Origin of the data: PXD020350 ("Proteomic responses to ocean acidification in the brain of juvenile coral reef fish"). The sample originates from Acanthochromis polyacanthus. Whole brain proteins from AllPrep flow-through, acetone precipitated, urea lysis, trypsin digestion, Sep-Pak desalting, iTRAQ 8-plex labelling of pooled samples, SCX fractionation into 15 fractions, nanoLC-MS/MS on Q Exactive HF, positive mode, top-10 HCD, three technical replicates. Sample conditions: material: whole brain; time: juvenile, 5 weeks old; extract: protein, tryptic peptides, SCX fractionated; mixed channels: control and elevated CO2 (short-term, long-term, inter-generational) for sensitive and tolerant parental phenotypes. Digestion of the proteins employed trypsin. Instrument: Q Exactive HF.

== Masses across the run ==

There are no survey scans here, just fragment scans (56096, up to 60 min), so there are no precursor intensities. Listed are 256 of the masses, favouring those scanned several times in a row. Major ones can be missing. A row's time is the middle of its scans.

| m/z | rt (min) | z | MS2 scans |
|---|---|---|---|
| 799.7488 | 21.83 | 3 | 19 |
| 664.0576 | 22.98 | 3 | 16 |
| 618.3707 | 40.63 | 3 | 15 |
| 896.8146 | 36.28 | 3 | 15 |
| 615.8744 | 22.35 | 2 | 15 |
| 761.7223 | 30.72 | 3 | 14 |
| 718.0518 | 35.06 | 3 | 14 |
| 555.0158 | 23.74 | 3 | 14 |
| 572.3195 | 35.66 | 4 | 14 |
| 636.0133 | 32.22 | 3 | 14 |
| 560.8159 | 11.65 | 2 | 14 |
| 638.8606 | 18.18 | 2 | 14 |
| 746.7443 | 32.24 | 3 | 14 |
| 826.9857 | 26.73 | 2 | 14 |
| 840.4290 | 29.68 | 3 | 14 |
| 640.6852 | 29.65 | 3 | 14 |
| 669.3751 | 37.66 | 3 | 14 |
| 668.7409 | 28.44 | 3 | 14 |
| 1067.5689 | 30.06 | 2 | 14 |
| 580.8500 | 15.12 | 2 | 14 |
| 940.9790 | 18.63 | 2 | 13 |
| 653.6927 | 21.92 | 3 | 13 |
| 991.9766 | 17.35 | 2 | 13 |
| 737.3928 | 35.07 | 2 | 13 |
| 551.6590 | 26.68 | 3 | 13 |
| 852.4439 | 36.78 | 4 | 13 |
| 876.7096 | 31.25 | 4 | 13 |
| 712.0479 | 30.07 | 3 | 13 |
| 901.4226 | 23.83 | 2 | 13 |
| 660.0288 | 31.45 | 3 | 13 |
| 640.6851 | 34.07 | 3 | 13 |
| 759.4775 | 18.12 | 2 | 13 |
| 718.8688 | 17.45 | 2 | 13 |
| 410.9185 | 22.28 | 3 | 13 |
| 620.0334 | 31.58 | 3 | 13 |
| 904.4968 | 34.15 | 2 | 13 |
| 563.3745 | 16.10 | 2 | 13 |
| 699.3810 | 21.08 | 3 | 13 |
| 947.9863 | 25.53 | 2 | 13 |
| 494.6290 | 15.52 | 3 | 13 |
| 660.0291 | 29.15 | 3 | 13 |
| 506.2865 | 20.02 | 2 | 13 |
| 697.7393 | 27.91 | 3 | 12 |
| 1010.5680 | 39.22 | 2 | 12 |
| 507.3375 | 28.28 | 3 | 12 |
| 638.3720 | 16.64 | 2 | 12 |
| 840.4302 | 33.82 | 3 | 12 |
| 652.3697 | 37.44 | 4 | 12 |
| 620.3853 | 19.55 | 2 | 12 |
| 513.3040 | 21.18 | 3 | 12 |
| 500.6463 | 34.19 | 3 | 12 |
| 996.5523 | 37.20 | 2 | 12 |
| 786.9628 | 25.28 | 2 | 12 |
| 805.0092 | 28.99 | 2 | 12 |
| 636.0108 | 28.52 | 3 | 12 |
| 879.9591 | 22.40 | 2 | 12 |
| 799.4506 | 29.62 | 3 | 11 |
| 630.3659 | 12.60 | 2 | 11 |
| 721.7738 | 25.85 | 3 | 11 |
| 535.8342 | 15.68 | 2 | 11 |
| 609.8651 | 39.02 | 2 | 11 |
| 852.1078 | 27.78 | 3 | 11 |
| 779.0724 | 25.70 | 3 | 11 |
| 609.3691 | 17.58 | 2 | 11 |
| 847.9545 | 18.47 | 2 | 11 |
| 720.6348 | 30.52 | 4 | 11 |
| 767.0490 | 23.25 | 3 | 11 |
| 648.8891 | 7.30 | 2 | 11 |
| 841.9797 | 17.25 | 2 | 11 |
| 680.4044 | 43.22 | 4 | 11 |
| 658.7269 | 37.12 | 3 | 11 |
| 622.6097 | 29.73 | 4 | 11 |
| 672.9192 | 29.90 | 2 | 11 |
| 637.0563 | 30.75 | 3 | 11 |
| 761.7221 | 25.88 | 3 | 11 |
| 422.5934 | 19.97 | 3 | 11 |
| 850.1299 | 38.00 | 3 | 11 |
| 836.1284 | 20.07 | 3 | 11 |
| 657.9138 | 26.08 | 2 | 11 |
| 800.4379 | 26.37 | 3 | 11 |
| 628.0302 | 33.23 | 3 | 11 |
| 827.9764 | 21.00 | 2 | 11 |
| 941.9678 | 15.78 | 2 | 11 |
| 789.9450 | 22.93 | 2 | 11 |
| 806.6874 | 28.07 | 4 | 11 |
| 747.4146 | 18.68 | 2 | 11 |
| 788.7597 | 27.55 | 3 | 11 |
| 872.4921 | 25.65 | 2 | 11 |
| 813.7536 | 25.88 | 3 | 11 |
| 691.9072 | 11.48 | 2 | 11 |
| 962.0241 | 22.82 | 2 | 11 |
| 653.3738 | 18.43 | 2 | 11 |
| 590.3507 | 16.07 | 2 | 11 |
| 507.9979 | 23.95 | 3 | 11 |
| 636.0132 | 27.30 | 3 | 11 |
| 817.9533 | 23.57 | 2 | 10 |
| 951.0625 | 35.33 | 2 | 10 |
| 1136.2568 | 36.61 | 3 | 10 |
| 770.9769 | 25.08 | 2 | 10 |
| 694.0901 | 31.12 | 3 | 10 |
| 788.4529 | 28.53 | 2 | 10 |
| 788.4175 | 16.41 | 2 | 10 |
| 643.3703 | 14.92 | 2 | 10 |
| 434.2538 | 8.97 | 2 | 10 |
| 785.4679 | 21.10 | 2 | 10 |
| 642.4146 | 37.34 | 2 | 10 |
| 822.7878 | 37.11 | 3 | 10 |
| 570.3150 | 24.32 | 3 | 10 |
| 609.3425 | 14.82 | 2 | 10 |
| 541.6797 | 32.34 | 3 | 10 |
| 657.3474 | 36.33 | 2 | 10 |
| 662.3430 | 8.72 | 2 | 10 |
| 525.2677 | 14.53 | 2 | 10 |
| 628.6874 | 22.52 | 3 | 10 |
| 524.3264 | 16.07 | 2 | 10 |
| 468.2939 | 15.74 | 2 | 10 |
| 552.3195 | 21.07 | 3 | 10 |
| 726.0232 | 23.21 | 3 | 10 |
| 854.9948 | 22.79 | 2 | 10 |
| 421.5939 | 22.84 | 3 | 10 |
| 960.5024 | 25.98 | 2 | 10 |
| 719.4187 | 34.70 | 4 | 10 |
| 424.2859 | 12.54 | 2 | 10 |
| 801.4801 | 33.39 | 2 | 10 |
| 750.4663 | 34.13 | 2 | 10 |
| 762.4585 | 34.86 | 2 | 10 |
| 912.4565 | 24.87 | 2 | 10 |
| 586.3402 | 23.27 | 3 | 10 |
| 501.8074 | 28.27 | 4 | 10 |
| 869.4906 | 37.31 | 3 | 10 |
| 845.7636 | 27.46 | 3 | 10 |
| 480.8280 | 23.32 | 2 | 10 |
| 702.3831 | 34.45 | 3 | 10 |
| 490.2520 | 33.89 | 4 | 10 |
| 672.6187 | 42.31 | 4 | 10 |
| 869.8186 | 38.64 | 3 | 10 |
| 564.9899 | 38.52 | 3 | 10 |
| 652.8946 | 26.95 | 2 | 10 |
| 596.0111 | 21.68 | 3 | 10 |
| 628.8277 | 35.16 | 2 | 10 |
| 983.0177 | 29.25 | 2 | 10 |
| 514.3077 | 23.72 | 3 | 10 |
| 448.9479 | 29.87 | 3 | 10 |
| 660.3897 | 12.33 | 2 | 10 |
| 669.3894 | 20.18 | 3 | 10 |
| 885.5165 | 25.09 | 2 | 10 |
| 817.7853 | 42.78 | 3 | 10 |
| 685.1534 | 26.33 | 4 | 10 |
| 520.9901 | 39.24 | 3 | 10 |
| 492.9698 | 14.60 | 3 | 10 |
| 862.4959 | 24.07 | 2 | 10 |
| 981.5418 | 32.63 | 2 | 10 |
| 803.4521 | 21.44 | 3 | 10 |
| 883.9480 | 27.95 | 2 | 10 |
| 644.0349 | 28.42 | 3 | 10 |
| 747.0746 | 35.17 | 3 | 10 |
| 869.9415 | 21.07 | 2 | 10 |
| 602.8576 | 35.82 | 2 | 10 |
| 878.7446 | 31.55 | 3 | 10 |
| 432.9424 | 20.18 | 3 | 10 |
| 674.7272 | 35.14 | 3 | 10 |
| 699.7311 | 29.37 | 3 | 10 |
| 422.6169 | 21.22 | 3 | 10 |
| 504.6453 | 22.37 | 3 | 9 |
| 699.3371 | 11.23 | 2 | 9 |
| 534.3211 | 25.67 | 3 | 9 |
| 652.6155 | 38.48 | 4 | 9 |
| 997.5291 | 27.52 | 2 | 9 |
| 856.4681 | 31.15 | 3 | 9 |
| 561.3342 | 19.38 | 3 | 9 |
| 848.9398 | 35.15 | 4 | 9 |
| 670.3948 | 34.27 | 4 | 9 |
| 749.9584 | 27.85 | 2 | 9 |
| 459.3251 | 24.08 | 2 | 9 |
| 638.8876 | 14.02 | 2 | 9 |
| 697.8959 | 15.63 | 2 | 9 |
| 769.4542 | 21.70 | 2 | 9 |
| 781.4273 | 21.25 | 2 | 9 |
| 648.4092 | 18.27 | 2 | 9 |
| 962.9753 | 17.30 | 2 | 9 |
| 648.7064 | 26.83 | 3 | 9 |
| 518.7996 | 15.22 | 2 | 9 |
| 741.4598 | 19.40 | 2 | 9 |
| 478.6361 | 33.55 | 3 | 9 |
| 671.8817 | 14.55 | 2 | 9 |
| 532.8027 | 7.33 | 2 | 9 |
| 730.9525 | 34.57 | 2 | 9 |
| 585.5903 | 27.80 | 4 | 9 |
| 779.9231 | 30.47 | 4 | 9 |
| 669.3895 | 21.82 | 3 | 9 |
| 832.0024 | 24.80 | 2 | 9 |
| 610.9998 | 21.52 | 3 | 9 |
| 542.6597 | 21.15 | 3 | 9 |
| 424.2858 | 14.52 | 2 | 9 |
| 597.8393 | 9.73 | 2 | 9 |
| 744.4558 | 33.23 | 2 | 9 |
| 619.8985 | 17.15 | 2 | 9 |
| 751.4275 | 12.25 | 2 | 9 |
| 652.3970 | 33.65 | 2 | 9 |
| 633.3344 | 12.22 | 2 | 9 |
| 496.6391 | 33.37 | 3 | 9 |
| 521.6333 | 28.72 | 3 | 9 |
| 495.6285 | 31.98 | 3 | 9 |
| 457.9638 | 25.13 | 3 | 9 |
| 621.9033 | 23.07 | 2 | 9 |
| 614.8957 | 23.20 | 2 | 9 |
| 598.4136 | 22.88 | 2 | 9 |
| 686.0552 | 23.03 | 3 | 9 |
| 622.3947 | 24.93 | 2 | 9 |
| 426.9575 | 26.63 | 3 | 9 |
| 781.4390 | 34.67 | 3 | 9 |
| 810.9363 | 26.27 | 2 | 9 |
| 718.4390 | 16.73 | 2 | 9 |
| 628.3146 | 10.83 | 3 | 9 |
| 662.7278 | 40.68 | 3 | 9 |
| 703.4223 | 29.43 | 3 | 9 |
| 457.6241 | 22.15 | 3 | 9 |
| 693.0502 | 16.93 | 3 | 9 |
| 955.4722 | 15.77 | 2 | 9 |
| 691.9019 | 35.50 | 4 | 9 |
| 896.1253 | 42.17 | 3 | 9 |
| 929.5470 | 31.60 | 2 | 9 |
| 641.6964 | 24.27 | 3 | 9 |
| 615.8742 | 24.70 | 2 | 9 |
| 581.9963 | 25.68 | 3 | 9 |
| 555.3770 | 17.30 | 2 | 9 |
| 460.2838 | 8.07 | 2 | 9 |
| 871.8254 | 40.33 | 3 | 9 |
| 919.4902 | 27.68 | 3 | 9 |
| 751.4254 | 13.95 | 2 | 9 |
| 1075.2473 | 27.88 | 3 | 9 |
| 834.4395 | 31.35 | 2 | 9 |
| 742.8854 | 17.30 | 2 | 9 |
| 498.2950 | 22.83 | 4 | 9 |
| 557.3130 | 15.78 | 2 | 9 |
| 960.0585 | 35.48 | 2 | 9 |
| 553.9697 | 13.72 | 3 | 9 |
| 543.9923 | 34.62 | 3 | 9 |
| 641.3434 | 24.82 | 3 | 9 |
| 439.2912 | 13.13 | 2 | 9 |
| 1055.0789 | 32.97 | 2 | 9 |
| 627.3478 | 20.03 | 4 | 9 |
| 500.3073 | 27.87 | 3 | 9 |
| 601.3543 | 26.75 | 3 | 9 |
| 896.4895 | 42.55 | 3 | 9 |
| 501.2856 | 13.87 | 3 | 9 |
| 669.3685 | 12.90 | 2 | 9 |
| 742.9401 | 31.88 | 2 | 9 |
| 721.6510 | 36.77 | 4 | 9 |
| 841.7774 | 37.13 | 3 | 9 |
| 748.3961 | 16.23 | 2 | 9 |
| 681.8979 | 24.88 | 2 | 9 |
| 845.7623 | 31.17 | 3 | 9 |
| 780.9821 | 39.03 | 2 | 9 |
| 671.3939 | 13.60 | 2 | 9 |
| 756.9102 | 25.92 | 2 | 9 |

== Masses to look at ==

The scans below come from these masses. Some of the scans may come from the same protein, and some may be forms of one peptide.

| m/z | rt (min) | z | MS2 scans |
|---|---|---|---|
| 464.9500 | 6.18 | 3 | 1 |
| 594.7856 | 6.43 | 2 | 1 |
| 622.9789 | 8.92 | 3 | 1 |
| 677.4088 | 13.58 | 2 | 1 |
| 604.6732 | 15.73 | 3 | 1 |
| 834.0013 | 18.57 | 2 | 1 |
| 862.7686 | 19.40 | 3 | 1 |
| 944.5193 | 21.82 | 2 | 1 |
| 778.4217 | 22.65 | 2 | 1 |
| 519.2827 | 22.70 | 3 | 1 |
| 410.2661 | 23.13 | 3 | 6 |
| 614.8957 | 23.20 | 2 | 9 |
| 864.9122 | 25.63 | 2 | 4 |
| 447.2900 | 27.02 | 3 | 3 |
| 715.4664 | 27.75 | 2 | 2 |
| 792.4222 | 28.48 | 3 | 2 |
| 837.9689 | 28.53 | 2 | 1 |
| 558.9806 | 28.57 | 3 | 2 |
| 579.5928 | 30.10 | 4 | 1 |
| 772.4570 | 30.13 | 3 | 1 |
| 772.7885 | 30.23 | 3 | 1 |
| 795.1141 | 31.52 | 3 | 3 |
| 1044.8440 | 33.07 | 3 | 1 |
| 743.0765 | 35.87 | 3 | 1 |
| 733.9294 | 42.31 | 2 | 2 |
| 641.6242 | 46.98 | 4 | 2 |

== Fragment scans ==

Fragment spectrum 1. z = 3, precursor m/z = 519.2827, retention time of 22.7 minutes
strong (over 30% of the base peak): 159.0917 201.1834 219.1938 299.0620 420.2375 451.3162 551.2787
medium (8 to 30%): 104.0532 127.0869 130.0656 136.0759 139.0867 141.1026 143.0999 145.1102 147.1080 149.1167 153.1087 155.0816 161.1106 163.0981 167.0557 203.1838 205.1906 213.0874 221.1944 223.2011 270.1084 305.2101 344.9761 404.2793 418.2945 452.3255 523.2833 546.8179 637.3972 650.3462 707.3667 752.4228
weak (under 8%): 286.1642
Best candidate: [iTRAQ8plex]-DMVGPDWK[iTRAQ8plex]
Confidence: 0.99
From: Dynamin-like GTPase OPA1, mitochondrial (A0A3Q1EZF1)
Identified fragments:
- M immonium, 104.0532
- internal GP-CO, 127.0869
- internal GP, 155.0816
- W immonium, 159.0917
- internal PD, 213.0874
- internal GPD, 270.1084
- whole tag, 305.2101
- b1, 420.2375
- y1, 451.3162
- a2, 523.2833
- b2, 551.2787
- y2, 637.3972
- b3, 650.3462
- b4, 707.3667
- y3, 752.4228

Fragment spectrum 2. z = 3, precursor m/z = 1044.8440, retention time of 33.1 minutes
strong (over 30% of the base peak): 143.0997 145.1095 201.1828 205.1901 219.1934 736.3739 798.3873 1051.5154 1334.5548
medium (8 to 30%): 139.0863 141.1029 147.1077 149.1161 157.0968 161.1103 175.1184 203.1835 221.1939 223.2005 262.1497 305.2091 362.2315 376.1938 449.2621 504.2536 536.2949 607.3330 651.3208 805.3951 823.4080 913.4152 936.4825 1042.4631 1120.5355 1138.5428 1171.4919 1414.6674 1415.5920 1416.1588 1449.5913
Best candidate: [iTRAQ8plex]-GSSAESIDSIK[iTRAQ8plex]DYEEDFFQNSR
Confidence: 0.99
From: Dynamin-like GTPase OPA1, mitochondrial (A0A3Q1EZF1)
Identified fragments:
- y1, 175.1184
- y2, 262.1497
- whole tag, 305.2091
- b1, 362.2315
- y3, 376.1938
- b2, 449.2621
- y4, 504.2536
- b3, 536.2949
- b4, 607.3330
- y5, 651.3208
- b5, 736.3739
- y6, 798.3873
- b6-H2O, 805.3951
- b6, 823.4080
- y7, 913.4152
- b7, 936.4825
- y8, 1042.4631
- b8, 1051.5154
- b9-H2O, 1120.5355
- b9, 1138.5428
- y9, 1171.4919
- y10, 1334.5548
- y11, 1449.5913

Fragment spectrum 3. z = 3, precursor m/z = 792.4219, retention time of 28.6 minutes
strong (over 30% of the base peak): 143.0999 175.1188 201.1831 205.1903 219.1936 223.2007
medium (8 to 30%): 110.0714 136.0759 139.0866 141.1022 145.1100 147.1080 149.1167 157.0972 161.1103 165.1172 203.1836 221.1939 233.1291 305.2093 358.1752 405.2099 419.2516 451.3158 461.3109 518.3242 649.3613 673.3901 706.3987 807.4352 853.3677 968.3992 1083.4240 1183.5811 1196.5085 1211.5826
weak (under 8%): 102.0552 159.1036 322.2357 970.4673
Best candidate: [iTRAQ8plex]-NVK[iTRAQ8plex]EVLDDFGEDTER via the M+1 peak
Confidence: 0.99
From: Dynamin-like GTPase OPA1, mitochondrial (A0A3Q1EZF1)
Identified fragments:
- E immonium, 102.0552
- y1, 175.1188
- y3, 405.2099
- b1, 419.2516
- b2, 518.3242
- y7, 853.3677
- y8, 968.3992
- y9, 1083.4240
- y10, 1196.5085

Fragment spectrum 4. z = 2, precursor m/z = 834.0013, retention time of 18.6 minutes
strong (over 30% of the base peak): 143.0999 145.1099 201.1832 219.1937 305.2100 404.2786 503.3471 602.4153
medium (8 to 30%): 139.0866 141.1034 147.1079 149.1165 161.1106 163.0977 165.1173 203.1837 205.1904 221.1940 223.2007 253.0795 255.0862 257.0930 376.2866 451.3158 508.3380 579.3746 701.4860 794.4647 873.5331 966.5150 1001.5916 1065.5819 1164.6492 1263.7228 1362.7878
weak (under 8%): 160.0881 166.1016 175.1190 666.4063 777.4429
Best candidate: [iTRAQ8plex]-VVVVGDQSAGK[iTRAQ8plex]
Confidence: 0.99
From: Dynamin-like GTPase OPA1, mitochondrial (A0A3Q1EZF1)
Identified fragments:
- whole tag, 305.2100
- a1, 376.2866
- b1, 404.2786
- y1, 451.3158
- b2, 503.3471
- y2, 508.3380
- y3, 579.3746
- b3, 602.4153
- y4, 666.4063
- b4, 701.4860
- y5-NH3, 777.4429
- y5, 794.4647
- b6, 873.5331
- y7, 966.5150
- b7, 1001.5916
- y8, 1065.5819
- y9, 1164.6492
- y10, 1263.7228

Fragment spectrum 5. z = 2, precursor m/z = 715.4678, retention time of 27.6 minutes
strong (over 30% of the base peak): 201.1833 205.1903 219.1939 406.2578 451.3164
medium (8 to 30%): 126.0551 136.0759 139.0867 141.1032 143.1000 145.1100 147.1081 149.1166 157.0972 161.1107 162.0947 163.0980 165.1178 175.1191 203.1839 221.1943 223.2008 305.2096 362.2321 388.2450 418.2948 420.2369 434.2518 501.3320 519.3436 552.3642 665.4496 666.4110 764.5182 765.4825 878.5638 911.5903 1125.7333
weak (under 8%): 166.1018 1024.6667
Best candidate: [iTRAQ8plex]-TIFVLTK[iTRAQ8plex]
Confidence: 0.99
From: Dynamin-like GTPase OPA1, mitochondrial (A0A3Q1EZF1)
Identified fragments:
- whole tag, 305.2096
- b1, 406.2578
- y1, 451.3164
- b2-H2O, 501.3320
- b2, 519.3436
- y2, 552.3642
- y3, 665.4496
- b3, 666.4110
- y4, 764.5182
- b4, 765.4825
- b5, 878.5638
- y5, 911.5903
- y6, 1024.6667

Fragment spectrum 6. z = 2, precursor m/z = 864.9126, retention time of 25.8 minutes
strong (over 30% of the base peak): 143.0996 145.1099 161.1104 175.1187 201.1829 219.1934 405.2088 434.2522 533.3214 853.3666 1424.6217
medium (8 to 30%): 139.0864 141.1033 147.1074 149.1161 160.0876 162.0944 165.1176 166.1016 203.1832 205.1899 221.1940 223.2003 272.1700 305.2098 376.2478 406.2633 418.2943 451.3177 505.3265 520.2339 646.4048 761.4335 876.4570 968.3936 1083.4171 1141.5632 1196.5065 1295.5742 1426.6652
Best candidate: [iTRAQ8plex]-EVLDDFGEDTER
Confidence: 0.99
From: Dynamin-like GTPase OPA1, mitochondrial (A0A3Q1EZF1)
Identified fragments:
- y1, 175.1187
- whole tag, 305.2098
- y3, 405.2088
- a1, 406.2633
- b1, 434.2522
- a2, 505.3265
- y4, 520.2339
- b2, 533.3214
- b3, 646.4048
- b4, 761.4335
- y7, 853.3666
- b5, 876.4570
- y8, 968.3936
- y9, 1083.4171
- y10, 1196.5065
- y11, 1295.5742

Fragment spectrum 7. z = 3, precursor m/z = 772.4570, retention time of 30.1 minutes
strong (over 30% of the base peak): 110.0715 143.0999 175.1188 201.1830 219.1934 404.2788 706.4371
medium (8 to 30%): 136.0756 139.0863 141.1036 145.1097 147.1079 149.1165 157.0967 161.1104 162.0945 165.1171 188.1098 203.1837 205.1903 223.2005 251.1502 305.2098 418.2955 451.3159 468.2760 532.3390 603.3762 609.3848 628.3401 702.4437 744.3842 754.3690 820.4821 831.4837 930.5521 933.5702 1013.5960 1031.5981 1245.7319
Best candidate: [iTRAQ8plex]-VQAVEVTITHLNPGTK[iTRAQ8plex]
Confidence: 0.99
From: Calcium regulated heat stable protein 1 (A0A3Q1F8K7)
Identified fragments:
- H immonium, 110.0715
- internal HL, 251.1502
- whole tag, 305.2098
- b1, 404.2788
- y1, 451.3159
- b2, 532.3390
- b3, 603.3762
- y3, 609.3848
- b4, 702.4437
- y4, 706.4371
- y5, 820.4821
- b5, 831.4837
- b6, 930.5521
- y6, 933.5702
- b7-H2O, 1013.5960
- b7, 1031.5981
- b9, 1245.7319

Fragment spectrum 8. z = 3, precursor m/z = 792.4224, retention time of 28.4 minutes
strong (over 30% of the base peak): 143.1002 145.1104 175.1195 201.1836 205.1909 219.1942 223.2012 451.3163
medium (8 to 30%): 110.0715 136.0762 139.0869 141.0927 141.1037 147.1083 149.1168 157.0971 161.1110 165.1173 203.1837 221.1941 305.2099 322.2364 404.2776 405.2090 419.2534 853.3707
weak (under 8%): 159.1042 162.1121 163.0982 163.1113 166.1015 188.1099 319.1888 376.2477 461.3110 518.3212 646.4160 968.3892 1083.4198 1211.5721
Best candidate: [iTRAQ8plex]-NVK[iTRAQ8plex]EVLDDFGEDTER via the M+1 peak
Confidence: 0.85
From: Dynamin-like GTPase OPA1, mitochondrial (A0A3Q1EZF1)
Identified fragments:
- y1, 175.1195
- whole tag, 305.2099
- y3, 405.2090
- b1, 419.2534
- b2, 518.3212
- b6++, 646.4160
- y7, 853.3707
- y8, 968.3892
- y9, 1083.4198

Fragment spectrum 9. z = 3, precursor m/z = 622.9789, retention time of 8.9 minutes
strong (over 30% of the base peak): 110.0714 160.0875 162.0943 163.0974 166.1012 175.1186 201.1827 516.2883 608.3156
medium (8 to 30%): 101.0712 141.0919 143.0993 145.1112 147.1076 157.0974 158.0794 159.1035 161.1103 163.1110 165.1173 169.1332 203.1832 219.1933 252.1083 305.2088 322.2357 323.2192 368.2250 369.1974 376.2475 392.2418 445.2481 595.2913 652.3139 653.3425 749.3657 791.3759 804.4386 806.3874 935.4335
Best candidate: [iTRAQ8plex]-SSEPVQEGPGPEGHR
Confidence: 0.99
From: Coronin (A0A3Q1FAQ0)
Identified fragments:
- Q immonium, 101.0712
- H immonium, 110.0714
- y1, 175.1186
- whole tag, 305.2088
- y3, 369.1974
- b1, 392.2418
- y5, 595.2913
- b3, 608.3156
- y6, 652.3139
- y7, 749.3657
- b5, 804.4386
- y8, 806.3874
- y9, 935.4335

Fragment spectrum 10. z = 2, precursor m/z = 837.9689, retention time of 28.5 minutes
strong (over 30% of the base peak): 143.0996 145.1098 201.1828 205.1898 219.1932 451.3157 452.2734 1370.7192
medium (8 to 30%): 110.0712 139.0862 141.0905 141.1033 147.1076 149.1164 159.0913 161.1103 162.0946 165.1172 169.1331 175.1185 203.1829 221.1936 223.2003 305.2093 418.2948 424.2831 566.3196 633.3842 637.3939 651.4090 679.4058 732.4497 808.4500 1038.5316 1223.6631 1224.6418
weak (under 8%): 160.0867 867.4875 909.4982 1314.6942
Best candidate: [iTRAQ8plex]-FNLETEWK[iTRAQ8plex]
Confidence: 0.99
From: Dynamin-like GTPase OPA1, mitochondrial (A0A3Q1EZF1)
Identified fragments:
- W immonium, 159.0913
- whole tag, 305.2093
- a1, 424.2831
- y1, 451.3157
- b1, 452.2734
- b2, 566.3196
- y2, 637.3939
- a3, 651.4090
- b3, 679.4058
- b4, 808.4500
- y4, 867.4875
- b5, 909.4982
- b6, 1038.5316
- y7, 1223.6631

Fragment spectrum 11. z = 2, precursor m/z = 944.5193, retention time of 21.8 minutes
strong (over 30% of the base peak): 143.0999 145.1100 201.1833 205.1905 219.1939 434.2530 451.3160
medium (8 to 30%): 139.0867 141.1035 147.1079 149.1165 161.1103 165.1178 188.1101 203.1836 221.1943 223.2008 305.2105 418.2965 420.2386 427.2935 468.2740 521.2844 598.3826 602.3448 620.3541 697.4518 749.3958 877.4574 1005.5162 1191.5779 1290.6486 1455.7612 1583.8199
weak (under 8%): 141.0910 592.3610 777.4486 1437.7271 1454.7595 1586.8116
Best candidate: [iTRAQ8plex]-ESVEQQADVFK[iTRAQ8plex]
Confidence: 0.99
From: Dynamin-like GTPase OPA1, mitochondrial (A0A3Q1EZF1)
Identified fragments:
- whole tag, 305.2105
- b1, 434.2530
- y1, 451.3160
- b2, 521.2844
- a3, 592.3610
- y2, 598.3826
- b3-H2O, 602.3448
- b3, 620.3541
- y3, 697.4518
- b4, 749.3958
- b5, 877.4574
- b6, 1005.5162
- b8, 1191.5779
- b9, 1290.6486
- b10, 1437.7271
- y10, 1454.7595
- y10 iso1, 1455.7612

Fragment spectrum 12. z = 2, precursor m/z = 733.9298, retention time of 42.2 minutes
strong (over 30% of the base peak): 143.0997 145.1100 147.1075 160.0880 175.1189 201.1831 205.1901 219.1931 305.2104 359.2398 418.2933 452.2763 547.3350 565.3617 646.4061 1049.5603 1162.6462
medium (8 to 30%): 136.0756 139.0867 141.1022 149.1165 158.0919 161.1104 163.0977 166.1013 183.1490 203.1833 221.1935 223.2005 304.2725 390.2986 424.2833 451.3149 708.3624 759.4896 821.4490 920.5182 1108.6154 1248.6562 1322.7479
Best candidate: [iTRAQ8plex]-LEVIFSDLAR
Confidence: 0.99
From: NCK interacting protein with SH3 domain (A0A3Q1GCS2)
Identified fragments:
- y1-NH3, 158.0919
- y1, 175.1189
- whole tag, 305.2104
- y3, 359.2398
- a1, 390.2986
- b1, 418.2933
- b2, 547.3350
- b3, 646.4061
- y6, 708.3624
- b4, 759.4896
- y7, 821.4490
- y8, 920.5182
- y9, 1049.5603
- b7, 1108.6154

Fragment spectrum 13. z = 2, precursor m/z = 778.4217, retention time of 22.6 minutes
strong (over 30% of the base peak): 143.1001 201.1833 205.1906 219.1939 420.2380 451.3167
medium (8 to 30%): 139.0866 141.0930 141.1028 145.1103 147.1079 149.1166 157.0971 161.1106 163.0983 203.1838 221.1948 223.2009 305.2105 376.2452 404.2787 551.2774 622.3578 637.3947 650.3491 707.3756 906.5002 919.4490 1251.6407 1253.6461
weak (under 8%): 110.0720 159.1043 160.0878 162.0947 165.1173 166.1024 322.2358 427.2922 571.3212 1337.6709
The same neutral mass as scan 1, in a different charge state and at about the same time. Shared peaks include that scan's b1, b2, b3, b4, y1 and y2.
Best candidate: [iTRAQ8plex]-DMVGPDWK[iTRAQ8plex]
Confidence: 0.99
From: Dynamin-like GTPase OPA1, mitochondrial (A0A3Q1EZF1)
Identified fragments:
- whole tag, 305.2105
- b1, 420.2380
- y1, 451.3167
- b2, 551.2774
- a3, 622.3578
- y2, 637.3947
- b3, 650.3491
- b4, 707.3756
- y5, 906.5002
- b6, 919.4490

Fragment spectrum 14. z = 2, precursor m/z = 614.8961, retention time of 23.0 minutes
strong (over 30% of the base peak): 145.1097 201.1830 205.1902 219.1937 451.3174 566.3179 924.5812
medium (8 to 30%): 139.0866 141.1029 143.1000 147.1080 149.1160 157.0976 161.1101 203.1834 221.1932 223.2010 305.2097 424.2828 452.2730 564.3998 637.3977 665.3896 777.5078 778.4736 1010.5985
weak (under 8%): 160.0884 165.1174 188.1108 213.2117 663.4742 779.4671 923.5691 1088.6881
Best candidate: [Acetyl]-EALLPVLK[iTRAQ8plex]
Confidence: 0.90
From: TLC domain containing 1 (A0A3Q1G2T9)
Identified fragments:
- y1, 451.3174
- y2, 564.3998
- b5, 566.3179
- y3, 663.4742
- b6, 665.3896
- b7, 778.4736

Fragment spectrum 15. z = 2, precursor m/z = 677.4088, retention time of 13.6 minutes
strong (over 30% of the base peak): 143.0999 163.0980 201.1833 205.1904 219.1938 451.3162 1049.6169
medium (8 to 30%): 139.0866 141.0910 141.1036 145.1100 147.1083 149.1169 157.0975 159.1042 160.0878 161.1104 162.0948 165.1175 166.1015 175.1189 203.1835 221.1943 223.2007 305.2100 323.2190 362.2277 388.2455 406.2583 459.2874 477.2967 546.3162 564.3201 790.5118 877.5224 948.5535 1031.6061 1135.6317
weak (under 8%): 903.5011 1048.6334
Best candidate: [iTRAQ8plex]-TASPELK[iTRAQ8plex]
Confidence: 0.90
From: Histamine N-methyltransferase (A0A3Q1GQC2)
Identified fragments:
- whole tag, 305.2100
- b1, 406.2583
- y1, 451.3162
- b2-H2O, 459.2874
- b2, 477.2967
- b3-H2O, 546.3162
- b3, 564.3201
- y5, 877.5224
- b6, 903.5011
- y6, 948.5535

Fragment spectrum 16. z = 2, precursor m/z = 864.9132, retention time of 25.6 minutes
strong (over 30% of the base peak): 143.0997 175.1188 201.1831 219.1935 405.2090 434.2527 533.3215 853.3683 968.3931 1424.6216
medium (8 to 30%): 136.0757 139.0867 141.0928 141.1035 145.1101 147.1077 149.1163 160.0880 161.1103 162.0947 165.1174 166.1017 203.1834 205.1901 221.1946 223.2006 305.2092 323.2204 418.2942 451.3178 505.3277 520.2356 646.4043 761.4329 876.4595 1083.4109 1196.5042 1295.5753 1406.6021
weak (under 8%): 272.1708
The same precursor as scan 6 and at about the same time. Recurring here: that scan's y1, y3, y4, y7, y8, y9, y10 and y11.
Best candidate: [iTRAQ8plex]-EVLDDFGEDTER
Confidence: 0.99
From: Dynamin-like GTPase OPA1, mitochondrial (A0A3Q1EZF1)
Identified fragments:
- y1, 175.1188
- whole tag, 305.2092
- y3, 405.2090
- b1, 434.2527
- a2, 505.3277
- y4, 520.2356
- b2, 533.3215
- b3, 646.4043
- b4, 761.4329
- y7, 853.3683
- b5, 876.4595
- y8, 968.3931
- y9, 1083.4109
- y10, 1196.5042
- y11, 1295.5753

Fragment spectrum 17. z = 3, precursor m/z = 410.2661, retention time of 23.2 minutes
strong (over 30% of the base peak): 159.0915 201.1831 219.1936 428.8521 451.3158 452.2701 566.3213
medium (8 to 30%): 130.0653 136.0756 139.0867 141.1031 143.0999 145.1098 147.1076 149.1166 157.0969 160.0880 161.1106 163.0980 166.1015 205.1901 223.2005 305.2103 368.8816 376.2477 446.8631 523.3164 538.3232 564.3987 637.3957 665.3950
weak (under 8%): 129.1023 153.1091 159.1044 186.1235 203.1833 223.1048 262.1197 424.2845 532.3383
Same neutral mass as scan 14, at another charge and at about the same time. Recurring here: scan 14's b5, b6, y1 and y2.
Best candidate: [Acetyl]-EALLPVLK[iTRAQ8plex]
Confidence: 0.80
From: TLC domain containing 1 (A0A3Q1G2T9), if the peptide is right
Identified fragments:
- whole tag, 305.2103
- y1, 451.3158
- a5, 538.3232
- y2, 564.3987
- b5, 566.3213
- a6, 637.3957
- b6, 665.3950

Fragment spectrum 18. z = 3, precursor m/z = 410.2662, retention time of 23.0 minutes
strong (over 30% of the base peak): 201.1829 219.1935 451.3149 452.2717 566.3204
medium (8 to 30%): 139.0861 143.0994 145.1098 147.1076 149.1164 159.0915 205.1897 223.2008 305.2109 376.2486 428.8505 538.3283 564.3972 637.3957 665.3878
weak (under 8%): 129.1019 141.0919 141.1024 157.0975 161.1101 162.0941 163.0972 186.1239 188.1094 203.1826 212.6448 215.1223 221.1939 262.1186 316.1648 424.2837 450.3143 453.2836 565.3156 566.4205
Same neutral mass as scan 14, in a different charge state and at about the same time. Recurring here: that scan's b5, b6, y1 and y2.
Best candidate: [Acetyl]-EALLPVLK[iTRAQ8plex]
Confidence: 0.70
From: TLC domain containing 1 (A0A3Q1G2T9), if the peptide is right
Identified fragments:
- whole tag, 305.2109
- y1, 451.3149
- y2, 564.3972
- b5, 566.3204
- a6, 637.3957
- b6, 665.3878

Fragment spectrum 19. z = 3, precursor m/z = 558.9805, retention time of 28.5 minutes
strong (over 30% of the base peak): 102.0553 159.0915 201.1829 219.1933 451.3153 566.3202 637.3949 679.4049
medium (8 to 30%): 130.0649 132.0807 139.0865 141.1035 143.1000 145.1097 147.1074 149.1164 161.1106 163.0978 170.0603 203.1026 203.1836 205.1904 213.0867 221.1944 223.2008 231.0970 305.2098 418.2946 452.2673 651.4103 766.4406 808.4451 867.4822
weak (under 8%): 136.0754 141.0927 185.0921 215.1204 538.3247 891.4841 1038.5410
The same neutral mass as scan 10, in a different charge state and at about the same time. Recurring here: that scan's b2, b3, b4, b6, y1, y2 and y4.
Best candidate: [iTRAQ8plex]-FNLETEWK[iTRAQ8plex]
Confidence: 0.99
From: Dynamin-like GTPase OPA1, mitochondrial (A0A3Q1EZF1)
Identified fragments:
- E immonium, 102.0553
- W immonium, 159.0915
- internal ET-CO, 203.1026
- internal ET-H2O, 213.0867
- internal ET, 231.0970
- whole tag, 305.2098
- y1, 451.3153
- a2, 538.3247
- b2, 566.3202
- y2, 637.3949
- a3, 651.4103
- b3, 679.4049
- y3, 766.4406
- b4, 808.4451
- y4, 867.4822
- b5-H2O, 891.4841
- b6, 1038.5410

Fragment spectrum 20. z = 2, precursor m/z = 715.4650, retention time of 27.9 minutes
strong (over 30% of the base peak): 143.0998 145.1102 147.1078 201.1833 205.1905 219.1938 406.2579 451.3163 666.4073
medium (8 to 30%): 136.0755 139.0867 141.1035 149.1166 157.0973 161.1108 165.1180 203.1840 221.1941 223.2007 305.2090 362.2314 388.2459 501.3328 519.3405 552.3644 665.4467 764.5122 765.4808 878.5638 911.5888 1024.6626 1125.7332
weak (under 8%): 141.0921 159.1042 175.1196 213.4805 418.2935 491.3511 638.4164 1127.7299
Same precursor as scan 5 and at about the same time. The peaks in common include that scan's b4, b5, y1, y2, y3, y4, y5 and y6.
Best candidate: [iTRAQ8plex]-TIFVLTK[iTRAQ8plex]
Confidence: 0.99
From: Dynamin-like GTPase OPA1, mitochondrial (A0A3Q1EZF1)
Identified fragments:
- whole tag, 305.2090
- b1, 406.2579
- y1, 451.3163
- a2, 491.3511
- b2-H2O, 501.3328
- b2, 519.3405
- y2, 552.3644
- a3, 638.4164
- y3, 665.4467
- b3, 666.4073
- y4, 764.5122
- b4, 765.4808
- b5, 878.5638
- y5, 911.5888
- y6, 1024.6626

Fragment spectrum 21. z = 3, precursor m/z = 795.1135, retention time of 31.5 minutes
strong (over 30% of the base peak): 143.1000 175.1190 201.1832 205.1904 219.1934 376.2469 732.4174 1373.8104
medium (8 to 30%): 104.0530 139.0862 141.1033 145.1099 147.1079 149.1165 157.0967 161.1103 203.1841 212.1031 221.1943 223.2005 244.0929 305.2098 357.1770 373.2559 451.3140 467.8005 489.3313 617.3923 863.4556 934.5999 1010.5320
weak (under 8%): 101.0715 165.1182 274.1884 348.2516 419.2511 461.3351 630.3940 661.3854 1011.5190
Best candidate: [iTRAQ8plex]-SIVTDLVSQMDPQGK[iTRAQ8plex]R via the M+1 peak
Confidence: 0.50
From: Dynamin-like GTPase OPA1, mitochondrial (A0A3Q1EZF1), if the peptide is right
Identified fragments:
- Q immonium, 101.0715
- M immonium, 104.0530
- y1, 175.1190
- whole tag, 305.2098

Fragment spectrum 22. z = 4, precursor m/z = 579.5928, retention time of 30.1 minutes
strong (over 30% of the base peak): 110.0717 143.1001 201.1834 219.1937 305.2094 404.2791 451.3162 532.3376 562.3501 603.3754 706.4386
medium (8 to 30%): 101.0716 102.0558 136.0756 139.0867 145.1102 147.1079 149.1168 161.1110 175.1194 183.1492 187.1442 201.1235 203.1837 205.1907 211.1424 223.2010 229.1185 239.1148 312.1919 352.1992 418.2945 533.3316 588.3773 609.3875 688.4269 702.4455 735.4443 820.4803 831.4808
Same neutral mass as scan 7, in a different charge state and at about the same time. The peaks in common include scan 7's b2, b3, b4, b5, y1, y3, y4 and y5.
Best candidate: [iTRAQ8plex]-VQAVEVTITHLNPGTK[iTRAQ8plex]
Confidence: 0.99
From: Calcium regulated heat stable protein 1 (A0A3Q1F8K7)
Identified fragments:
- Q immonium, 101.0716
- E immonium, 102.0558
- H immonium, 110.0717
- internal VT, 201.1235
- internal VE, 229.1185
- internal TH, 239.1148
- whole tag, 305.2094
- internal ITH, 352.1992
- b1, 404.2791
- y1, 451.3162
- b2, 532.3376
- b3, 603.3754
- y3, 609.3875
- y4-H2O, 688.4269
- b4, 702.4455
- y4, 706.4386
- y5, 820.4803
- b5, 831.4808

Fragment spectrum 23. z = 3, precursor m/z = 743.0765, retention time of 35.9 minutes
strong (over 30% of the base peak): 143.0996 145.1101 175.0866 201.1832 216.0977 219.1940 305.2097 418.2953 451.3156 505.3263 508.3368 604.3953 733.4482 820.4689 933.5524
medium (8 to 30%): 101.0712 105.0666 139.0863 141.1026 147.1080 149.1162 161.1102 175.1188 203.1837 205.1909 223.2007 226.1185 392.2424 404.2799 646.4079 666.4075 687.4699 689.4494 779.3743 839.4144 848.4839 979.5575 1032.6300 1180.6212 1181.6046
Best candidate: [iTRAQ8plex]-SIVTDLVSQMDPQGK[iTRAQ8plex] via the M+1 peak
Confidence: 0.75
Lower-ranked matches: [iTRAQ8plex]-SIVTDLVSQ[Deamidated]MDPQGK[iTRAQ8plex] (0.25)
The 1 Da shift has two readings: isotope or deamidation.
From: Dynamin-like GTPase OPA1, mitochondrial (A0A3Q1EZF1)
Identified fragments, taking the likeliest candidate:
- Q immonium, 101.0712
- whole tag, 305.2097
- b1, 392.2424
- y1, 451.3156
- b2, 505.3263
- y2, 508.3368
- b3, 604.3953
- y4, 733.4482
- b5, 820.4689
- b6, 933.5524
- b7, 1032.6300

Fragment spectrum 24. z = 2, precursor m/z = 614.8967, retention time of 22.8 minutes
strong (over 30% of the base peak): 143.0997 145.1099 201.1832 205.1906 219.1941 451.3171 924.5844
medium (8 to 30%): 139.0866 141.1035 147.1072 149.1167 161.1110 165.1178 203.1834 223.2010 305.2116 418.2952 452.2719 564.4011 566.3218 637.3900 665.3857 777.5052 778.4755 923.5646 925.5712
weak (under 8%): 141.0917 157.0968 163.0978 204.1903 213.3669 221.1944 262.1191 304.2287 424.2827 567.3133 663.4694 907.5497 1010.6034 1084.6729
The same precursor as scan 14 and at about the same time. Recurring here: that scan's b5, b6, b7, y1, y2 and y3.
Best candidate: [Acetyl]-EALLPVLK[iTRAQ8plex]
Confidence: 0.85
From: TLC domain containing 1 (A0A3Q1G2T9)
Identified fragments:
- whole tag, 305.2116
- y1, 451.3171
- y2, 564.4011
- b5, 566.3218
- a6, 637.3900
- y3, 663.4694
- b6, 665.3857
- b7, 778.4755

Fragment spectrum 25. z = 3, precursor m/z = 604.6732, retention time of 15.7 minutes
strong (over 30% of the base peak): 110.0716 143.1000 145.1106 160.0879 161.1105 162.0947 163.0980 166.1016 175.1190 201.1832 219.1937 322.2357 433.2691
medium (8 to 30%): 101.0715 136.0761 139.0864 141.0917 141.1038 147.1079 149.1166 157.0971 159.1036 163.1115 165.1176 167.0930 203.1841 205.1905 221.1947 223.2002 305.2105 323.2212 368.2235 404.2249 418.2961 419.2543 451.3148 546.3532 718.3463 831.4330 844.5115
Best candidate: [iTRAQ8plex]-QLIQGHLAQDQTR
Confidence: 0.99
From: Dedicator of cytokinesis 3 (DOCK3, A0A3Q1EV04)
Identified fragments:
- Q immonium, 101.0715
- H immonium, 110.0716
- y1, 175.1190
- whole tag, 305.2105
- y3, 404.2249
- b1, 433.2691
- b2, 546.3532
- y6, 718.3463
- y7, 831.4330
- b5, 844.5115

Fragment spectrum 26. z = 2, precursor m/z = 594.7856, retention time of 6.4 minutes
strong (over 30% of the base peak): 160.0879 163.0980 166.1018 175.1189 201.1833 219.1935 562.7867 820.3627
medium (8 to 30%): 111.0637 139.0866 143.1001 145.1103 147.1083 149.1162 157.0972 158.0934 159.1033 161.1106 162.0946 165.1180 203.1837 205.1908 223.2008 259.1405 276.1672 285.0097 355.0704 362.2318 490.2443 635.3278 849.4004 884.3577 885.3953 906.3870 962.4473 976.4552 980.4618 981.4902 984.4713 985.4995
Best candidate: [iTRAQ8plex]-GSGEM[Oxidation]MTR
Confidence: 0.55
Lower-ranked matches: [iTRAQ8plex]-GSGEMM[Oxidation]TR (0.45)
The peaks do not settle the modification site.
From: Dynamin-like GTPase OPA1, mitochondrial (A0A3Q1EZF1)
Identified fragments, taking the likeliest candidate:
- y1-NH3, 158.0934
- y1, 175.1189
- y2-NH3, 259.1405
- y2, 276.1672
- b1, 362.2318
- y4-CH4SO, 490.2443
- precursor-CH4SO++, 562.7867
- b4, 635.3278

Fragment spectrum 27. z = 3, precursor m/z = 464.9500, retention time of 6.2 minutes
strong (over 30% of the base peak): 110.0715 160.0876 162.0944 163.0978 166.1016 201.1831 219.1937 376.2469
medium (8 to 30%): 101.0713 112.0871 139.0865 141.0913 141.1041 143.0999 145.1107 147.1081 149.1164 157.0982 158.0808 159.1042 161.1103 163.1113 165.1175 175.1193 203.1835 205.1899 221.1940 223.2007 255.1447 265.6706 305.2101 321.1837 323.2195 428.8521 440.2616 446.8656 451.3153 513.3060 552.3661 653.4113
Best candidate: [iTRAQ8plex]-AHQVTTK[iTRAQ8plex]
Confidence: 0.99
From: Dynamin-like GTPase OPA1, mitochondrial (A0A3Q1EZF1)
Identified fragments:
- Q immonium, 101.0713
- H immonium, 110.0715
- whole tag, 305.2101
- b3++, 321.1837
- b1, 376.2469
- y1, 451.3153
- b2, 513.3060
- y2, 552.3661
- y3, 653.4113

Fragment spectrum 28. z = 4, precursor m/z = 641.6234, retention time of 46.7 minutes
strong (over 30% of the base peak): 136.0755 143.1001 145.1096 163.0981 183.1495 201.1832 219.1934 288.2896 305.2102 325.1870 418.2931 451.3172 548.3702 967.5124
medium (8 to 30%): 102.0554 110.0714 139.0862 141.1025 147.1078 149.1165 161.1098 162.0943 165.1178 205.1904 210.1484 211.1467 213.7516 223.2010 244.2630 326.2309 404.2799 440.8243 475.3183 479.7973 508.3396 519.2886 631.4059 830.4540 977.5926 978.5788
Best candidate: unassigned

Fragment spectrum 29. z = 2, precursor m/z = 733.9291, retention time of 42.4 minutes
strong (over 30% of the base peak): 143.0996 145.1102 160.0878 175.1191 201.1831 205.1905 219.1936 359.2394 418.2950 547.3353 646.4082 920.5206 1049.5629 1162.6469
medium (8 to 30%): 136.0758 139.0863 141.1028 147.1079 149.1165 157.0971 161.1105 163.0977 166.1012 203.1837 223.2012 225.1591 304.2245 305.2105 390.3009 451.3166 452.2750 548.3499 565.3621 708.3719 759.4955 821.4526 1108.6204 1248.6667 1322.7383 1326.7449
Same precursor as scan 12 and at about the same time. The peaks in common include that scan's b4, b7, y1, y3, y6, y7, y8 and y9.
Best candidate: [iTRAQ8plex]-LEVIFSDLAR
Confidence: 0.99
From: NCK interacting protein with SH3 domain (A0A3Q1GCS2)
Identified fragments:
- y1, 175.1191
- whole tag, 305.2105
- y3, 359.2394
- a1, 390.3009
- b1, 418.2950
- b2, 547.3353
- b3, 646.4082
- y6, 708.3719
- b4, 759.4955
- y7, 821.4526
- y8, 920.5206
- y9, 1049.5629
- b7, 1108.6204

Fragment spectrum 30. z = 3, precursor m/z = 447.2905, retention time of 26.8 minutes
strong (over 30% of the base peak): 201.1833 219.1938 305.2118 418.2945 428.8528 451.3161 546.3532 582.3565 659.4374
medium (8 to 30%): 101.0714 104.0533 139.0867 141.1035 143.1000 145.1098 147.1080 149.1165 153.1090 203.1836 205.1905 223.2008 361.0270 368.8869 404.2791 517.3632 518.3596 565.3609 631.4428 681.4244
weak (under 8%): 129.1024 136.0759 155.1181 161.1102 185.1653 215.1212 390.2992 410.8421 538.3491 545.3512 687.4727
Best candidate: [iTRAQ8plex]-LFPLGGK[iTRAQ8plex]
Confidence: 0.25
From: Anoctamin (A0A3Q1EC79), if the peptide is right
Identified fragments:
- whole tag, 305.2118
- a1, 390.2992
- b1, 418.2945
- y1, 451.3161
- b2, 565.3609

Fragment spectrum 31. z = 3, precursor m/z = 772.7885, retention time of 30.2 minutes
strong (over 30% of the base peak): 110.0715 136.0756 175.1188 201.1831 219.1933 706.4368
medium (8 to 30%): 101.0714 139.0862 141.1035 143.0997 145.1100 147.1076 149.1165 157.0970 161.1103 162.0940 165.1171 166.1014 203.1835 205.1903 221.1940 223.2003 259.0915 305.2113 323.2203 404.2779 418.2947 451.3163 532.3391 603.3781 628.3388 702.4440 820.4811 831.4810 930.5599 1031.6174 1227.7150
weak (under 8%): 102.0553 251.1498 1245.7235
Best candidate: [iTRAQ8plex]-VQAVEVTITHLNPGTK[iTRAQ8plex] via the M+1 peak
Confidence: 0.99
From: Calcium regulated heat stable protein 1 (A0A3Q1F8K7)
Identified fragments:
- Q immonium, 101.0714
- E immonium, 102.0553
- H immonium, 110.0715
- whole tag, 305.2113
- b1, 404.2779
- y1, 451.3163
- b2, 532.3391
- b3, 603.3781
- b4, 702.4440
- y4, 706.4368
- y5, 820.4811
- b5, 831.4810
- b6, 930.5599
- b7, 1031.6174
- b9-H2O, 1227.7150
- b9, 1245.7235

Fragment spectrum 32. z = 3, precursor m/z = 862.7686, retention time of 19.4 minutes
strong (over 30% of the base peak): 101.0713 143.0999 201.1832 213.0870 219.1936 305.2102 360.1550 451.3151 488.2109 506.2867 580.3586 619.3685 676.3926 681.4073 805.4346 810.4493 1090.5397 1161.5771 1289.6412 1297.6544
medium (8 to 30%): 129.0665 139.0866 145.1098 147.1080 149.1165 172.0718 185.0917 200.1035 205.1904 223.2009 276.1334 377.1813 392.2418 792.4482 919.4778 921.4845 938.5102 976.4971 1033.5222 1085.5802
Best candidate: [iTRAQ8plex]-SNLGEGGGGGAQPDFQETEK[iTRAQ8plex]
Confidence: 0.99
From: Trafficking regulator of GLUT4 (SLC2A4) 1a (A0A3Q1G2F0)
Identified fragments:
- Q immonium, 101.0713
- internal GA, 129.0665
- internal GGG, 172.0718
- internal PD-CO, 185.0917
- internal AQ, 200.1035
- internal PD, 213.0870
- internal FQ, 276.1334
- whole tag, 305.2102
- internal PDF, 360.1550
- b1, 392.2418
- y1, 451.3151
- internal QPDF, 488.2109
- b2, 506.2867
- y2, 580.3586
- b3, 619.3685
- b4, 676.3926
- y3, 681.4073
- b5, 805.4346
- y4, 810.4493
- b7, 919.4778
- y5-NH3, 921.4845
- y5, 938.5102
- b8, 976.4971
- b9, 1033.5222
- y6, 1085.5802
- b10, 1090.5397
- b11, 1161.5771
- b12, 1289.6412
- y8, 1297.6544

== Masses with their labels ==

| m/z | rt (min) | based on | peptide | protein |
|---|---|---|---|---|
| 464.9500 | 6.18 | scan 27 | [iTRAQ8plex]-AHQVTTK[iTRAQ8plex] | Dynamin-like GTPase OPA1, mitochondrial (A0A3Q1EZF1) |
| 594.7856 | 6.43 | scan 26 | [iTRAQ8plex]-GSGEM[Oxidation]MTR (site uncertain) | Dynamin-like GTPase OPA1, mitochondrial (A0A3Q1EZF1) |
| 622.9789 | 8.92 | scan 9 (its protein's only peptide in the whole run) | [iTRAQ8plex]-SSEPVQEGPGPEGHR | Coronin (A0A3Q1FAQ0) (rests on one peptide) |
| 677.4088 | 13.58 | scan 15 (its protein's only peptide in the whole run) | [iTRAQ8plex]-TASPELK[iTRAQ8plex] | Histamine N-methyltransferase (A0A3Q1GQC2) (rests on one peptide) |
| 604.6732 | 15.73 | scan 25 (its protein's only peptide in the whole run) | [iTRAQ8plex]-QLIQGHLAQDQTR | DOCK3 (rests on one peptide) |
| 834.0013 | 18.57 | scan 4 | [iTRAQ8plex]-VVVVGDQSAGK[iTRAQ8plex] | Dynamin-like GTPase OPA1, mitochondrial (A0A3Q1EZF1) |
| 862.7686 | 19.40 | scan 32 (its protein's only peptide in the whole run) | [iTRAQ8plex]-SNLGEGGGGGAQPDFQETEK[iTRAQ8plex] | Trafficking regulator of GLUT4 (SLC2A4) 1a (A0A3Q1G2F0) (rests on one peptide) |
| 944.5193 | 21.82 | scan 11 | [iTRAQ8plex]-ESVEQQADVFK[iTRAQ8plex] | Dynamin-like GTPase OPA1, mitochondrial (A0A3Q1EZF1) |
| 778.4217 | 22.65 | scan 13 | [iTRAQ8plex]-DMVGPDWK[iTRAQ8plex] | Dynamin-like GTPase OPA1, mitochondrial (A0A3Q1EZF1) |
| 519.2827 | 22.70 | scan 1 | [iTRAQ8plex]-DMVGPDWK[iTRAQ8plex] | Dynamin-like GTPase OPA1, mitochondrial (A0A3Q1EZF1) |
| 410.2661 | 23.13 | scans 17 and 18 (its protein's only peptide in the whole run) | [Acetyl]-EALLPVLK[iTRAQ8plex] (uncertain) | TLC domain containing 1 (A0A3Q1G2T9), if the peptide is right (rests on one peptide) |
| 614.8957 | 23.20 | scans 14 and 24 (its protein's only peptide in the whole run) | [Acetyl]-EALLPVLK[iTRAQ8plex] | TLC domain containing 1 (A0A3Q1G2T9) (rests on one peptide) |
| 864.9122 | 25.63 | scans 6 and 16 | [iTRAQ8plex]-EVLDDFGEDTER | Dynamin-like GTPase OPA1, mitochondrial (A0A3Q1EZF1) |
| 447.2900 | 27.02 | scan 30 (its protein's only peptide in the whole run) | [iTRAQ8plex]-LFPLGGK[iTRAQ8plex] (only a guess) | Anoctamin (A0A3Q1EC79), if the peptide is right (rests on one peptide) |
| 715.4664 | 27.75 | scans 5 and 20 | [iTRAQ8plex]-TIFVLTK[iTRAQ8plex] | Dynamin-like GTPase OPA1, mitochondrial (A0A3Q1EZF1) |
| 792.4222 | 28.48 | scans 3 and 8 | [iTRAQ8plex]-NVK[iTRAQ8plex]EVLDDFGEDTER via the M+1 peak | Dynamin-like GTPase OPA1, mitochondrial (A0A3Q1EZF1) |
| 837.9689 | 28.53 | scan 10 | [iTRAQ8plex]-FNLETEWK[iTRAQ8plex] | Dynamin-like GTPase OPA1, mitochondrial (A0A3Q1EZF1) |
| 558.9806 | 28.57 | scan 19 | [iTRAQ8plex]-FNLETEWK[iTRAQ8plex] | Dynamin-like GTPase OPA1, mitochondrial (A0A3Q1EZF1) |
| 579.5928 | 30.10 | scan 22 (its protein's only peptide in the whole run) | [iTRAQ8plex]-VQAVEVTITHLNPGTK[iTRAQ8plex] | Calcium regulated heat stable protein 1 (A0A3Q1F8K7) (rests on one peptide) |
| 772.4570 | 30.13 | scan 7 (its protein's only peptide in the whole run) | [iTRAQ8plex]-VQAVEVTITHLNPGTK[iTRAQ8plex] | Calcium regulated heat stable protein 1 (A0A3Q1F8K7) (rests on one peptide) |
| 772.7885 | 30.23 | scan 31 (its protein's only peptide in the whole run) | [iTRAQ8plex]-VQAVEVTITHLNPGTK[iTRAQ8plex] via the M+1 peak | Calcium regulated heat stable protein 1 (A0A3Q1F8K7) (rests on one peptide) |
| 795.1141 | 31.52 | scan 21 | [iTRAQ8plex]-SIVTDLVSQMDPQGK[iTRAQ8plex]R via the M+1 peak (uncertain) | Dynamin-like GTPase OPA1, mitochondrial (A0A3Q1EZF1), if the peptide is right |
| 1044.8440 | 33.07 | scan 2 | [iTRAQ8plex]-GSSAESIDSIK[iTRAQ8plex]DYEEDFFQNSR | Dynamin-like GTPase OPA1, mitochondrial (A0A3Q1EZF1) |
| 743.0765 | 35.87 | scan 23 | [iTRAQ8plex]-SIVTDLVSQMDPQGK[iTRAQ8plex] via the M+1 peak (uncertain) | Dynamin-like GTPase OPA1, mitochondrial (A0A3Q1EZF1) |
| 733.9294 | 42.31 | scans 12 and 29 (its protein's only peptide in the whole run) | [iTRAQ8plex]-LEVIFSDLAR | NCK interacting protein with SH3 domain (A0A3Q1GCS2) (rests on one peptide) |
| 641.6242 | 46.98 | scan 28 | unknown | - |

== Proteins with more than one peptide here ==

- Scans 1, 2, 3, 4, 5, 6, 8, 10, 11, 13, 16, 19, 20, 23, 26 and 27: 11 peptides of Dynamin-like GTPase OPA1, mitochondrial (A0A3Q1EZF1). These scans cover residues 367-377, 393-400, 522-536, 538-544, 582-603, 612-618, 634-644, 648-655, 841-848 and 985-999 of its 1036 residues. Scan 21 may belong here too.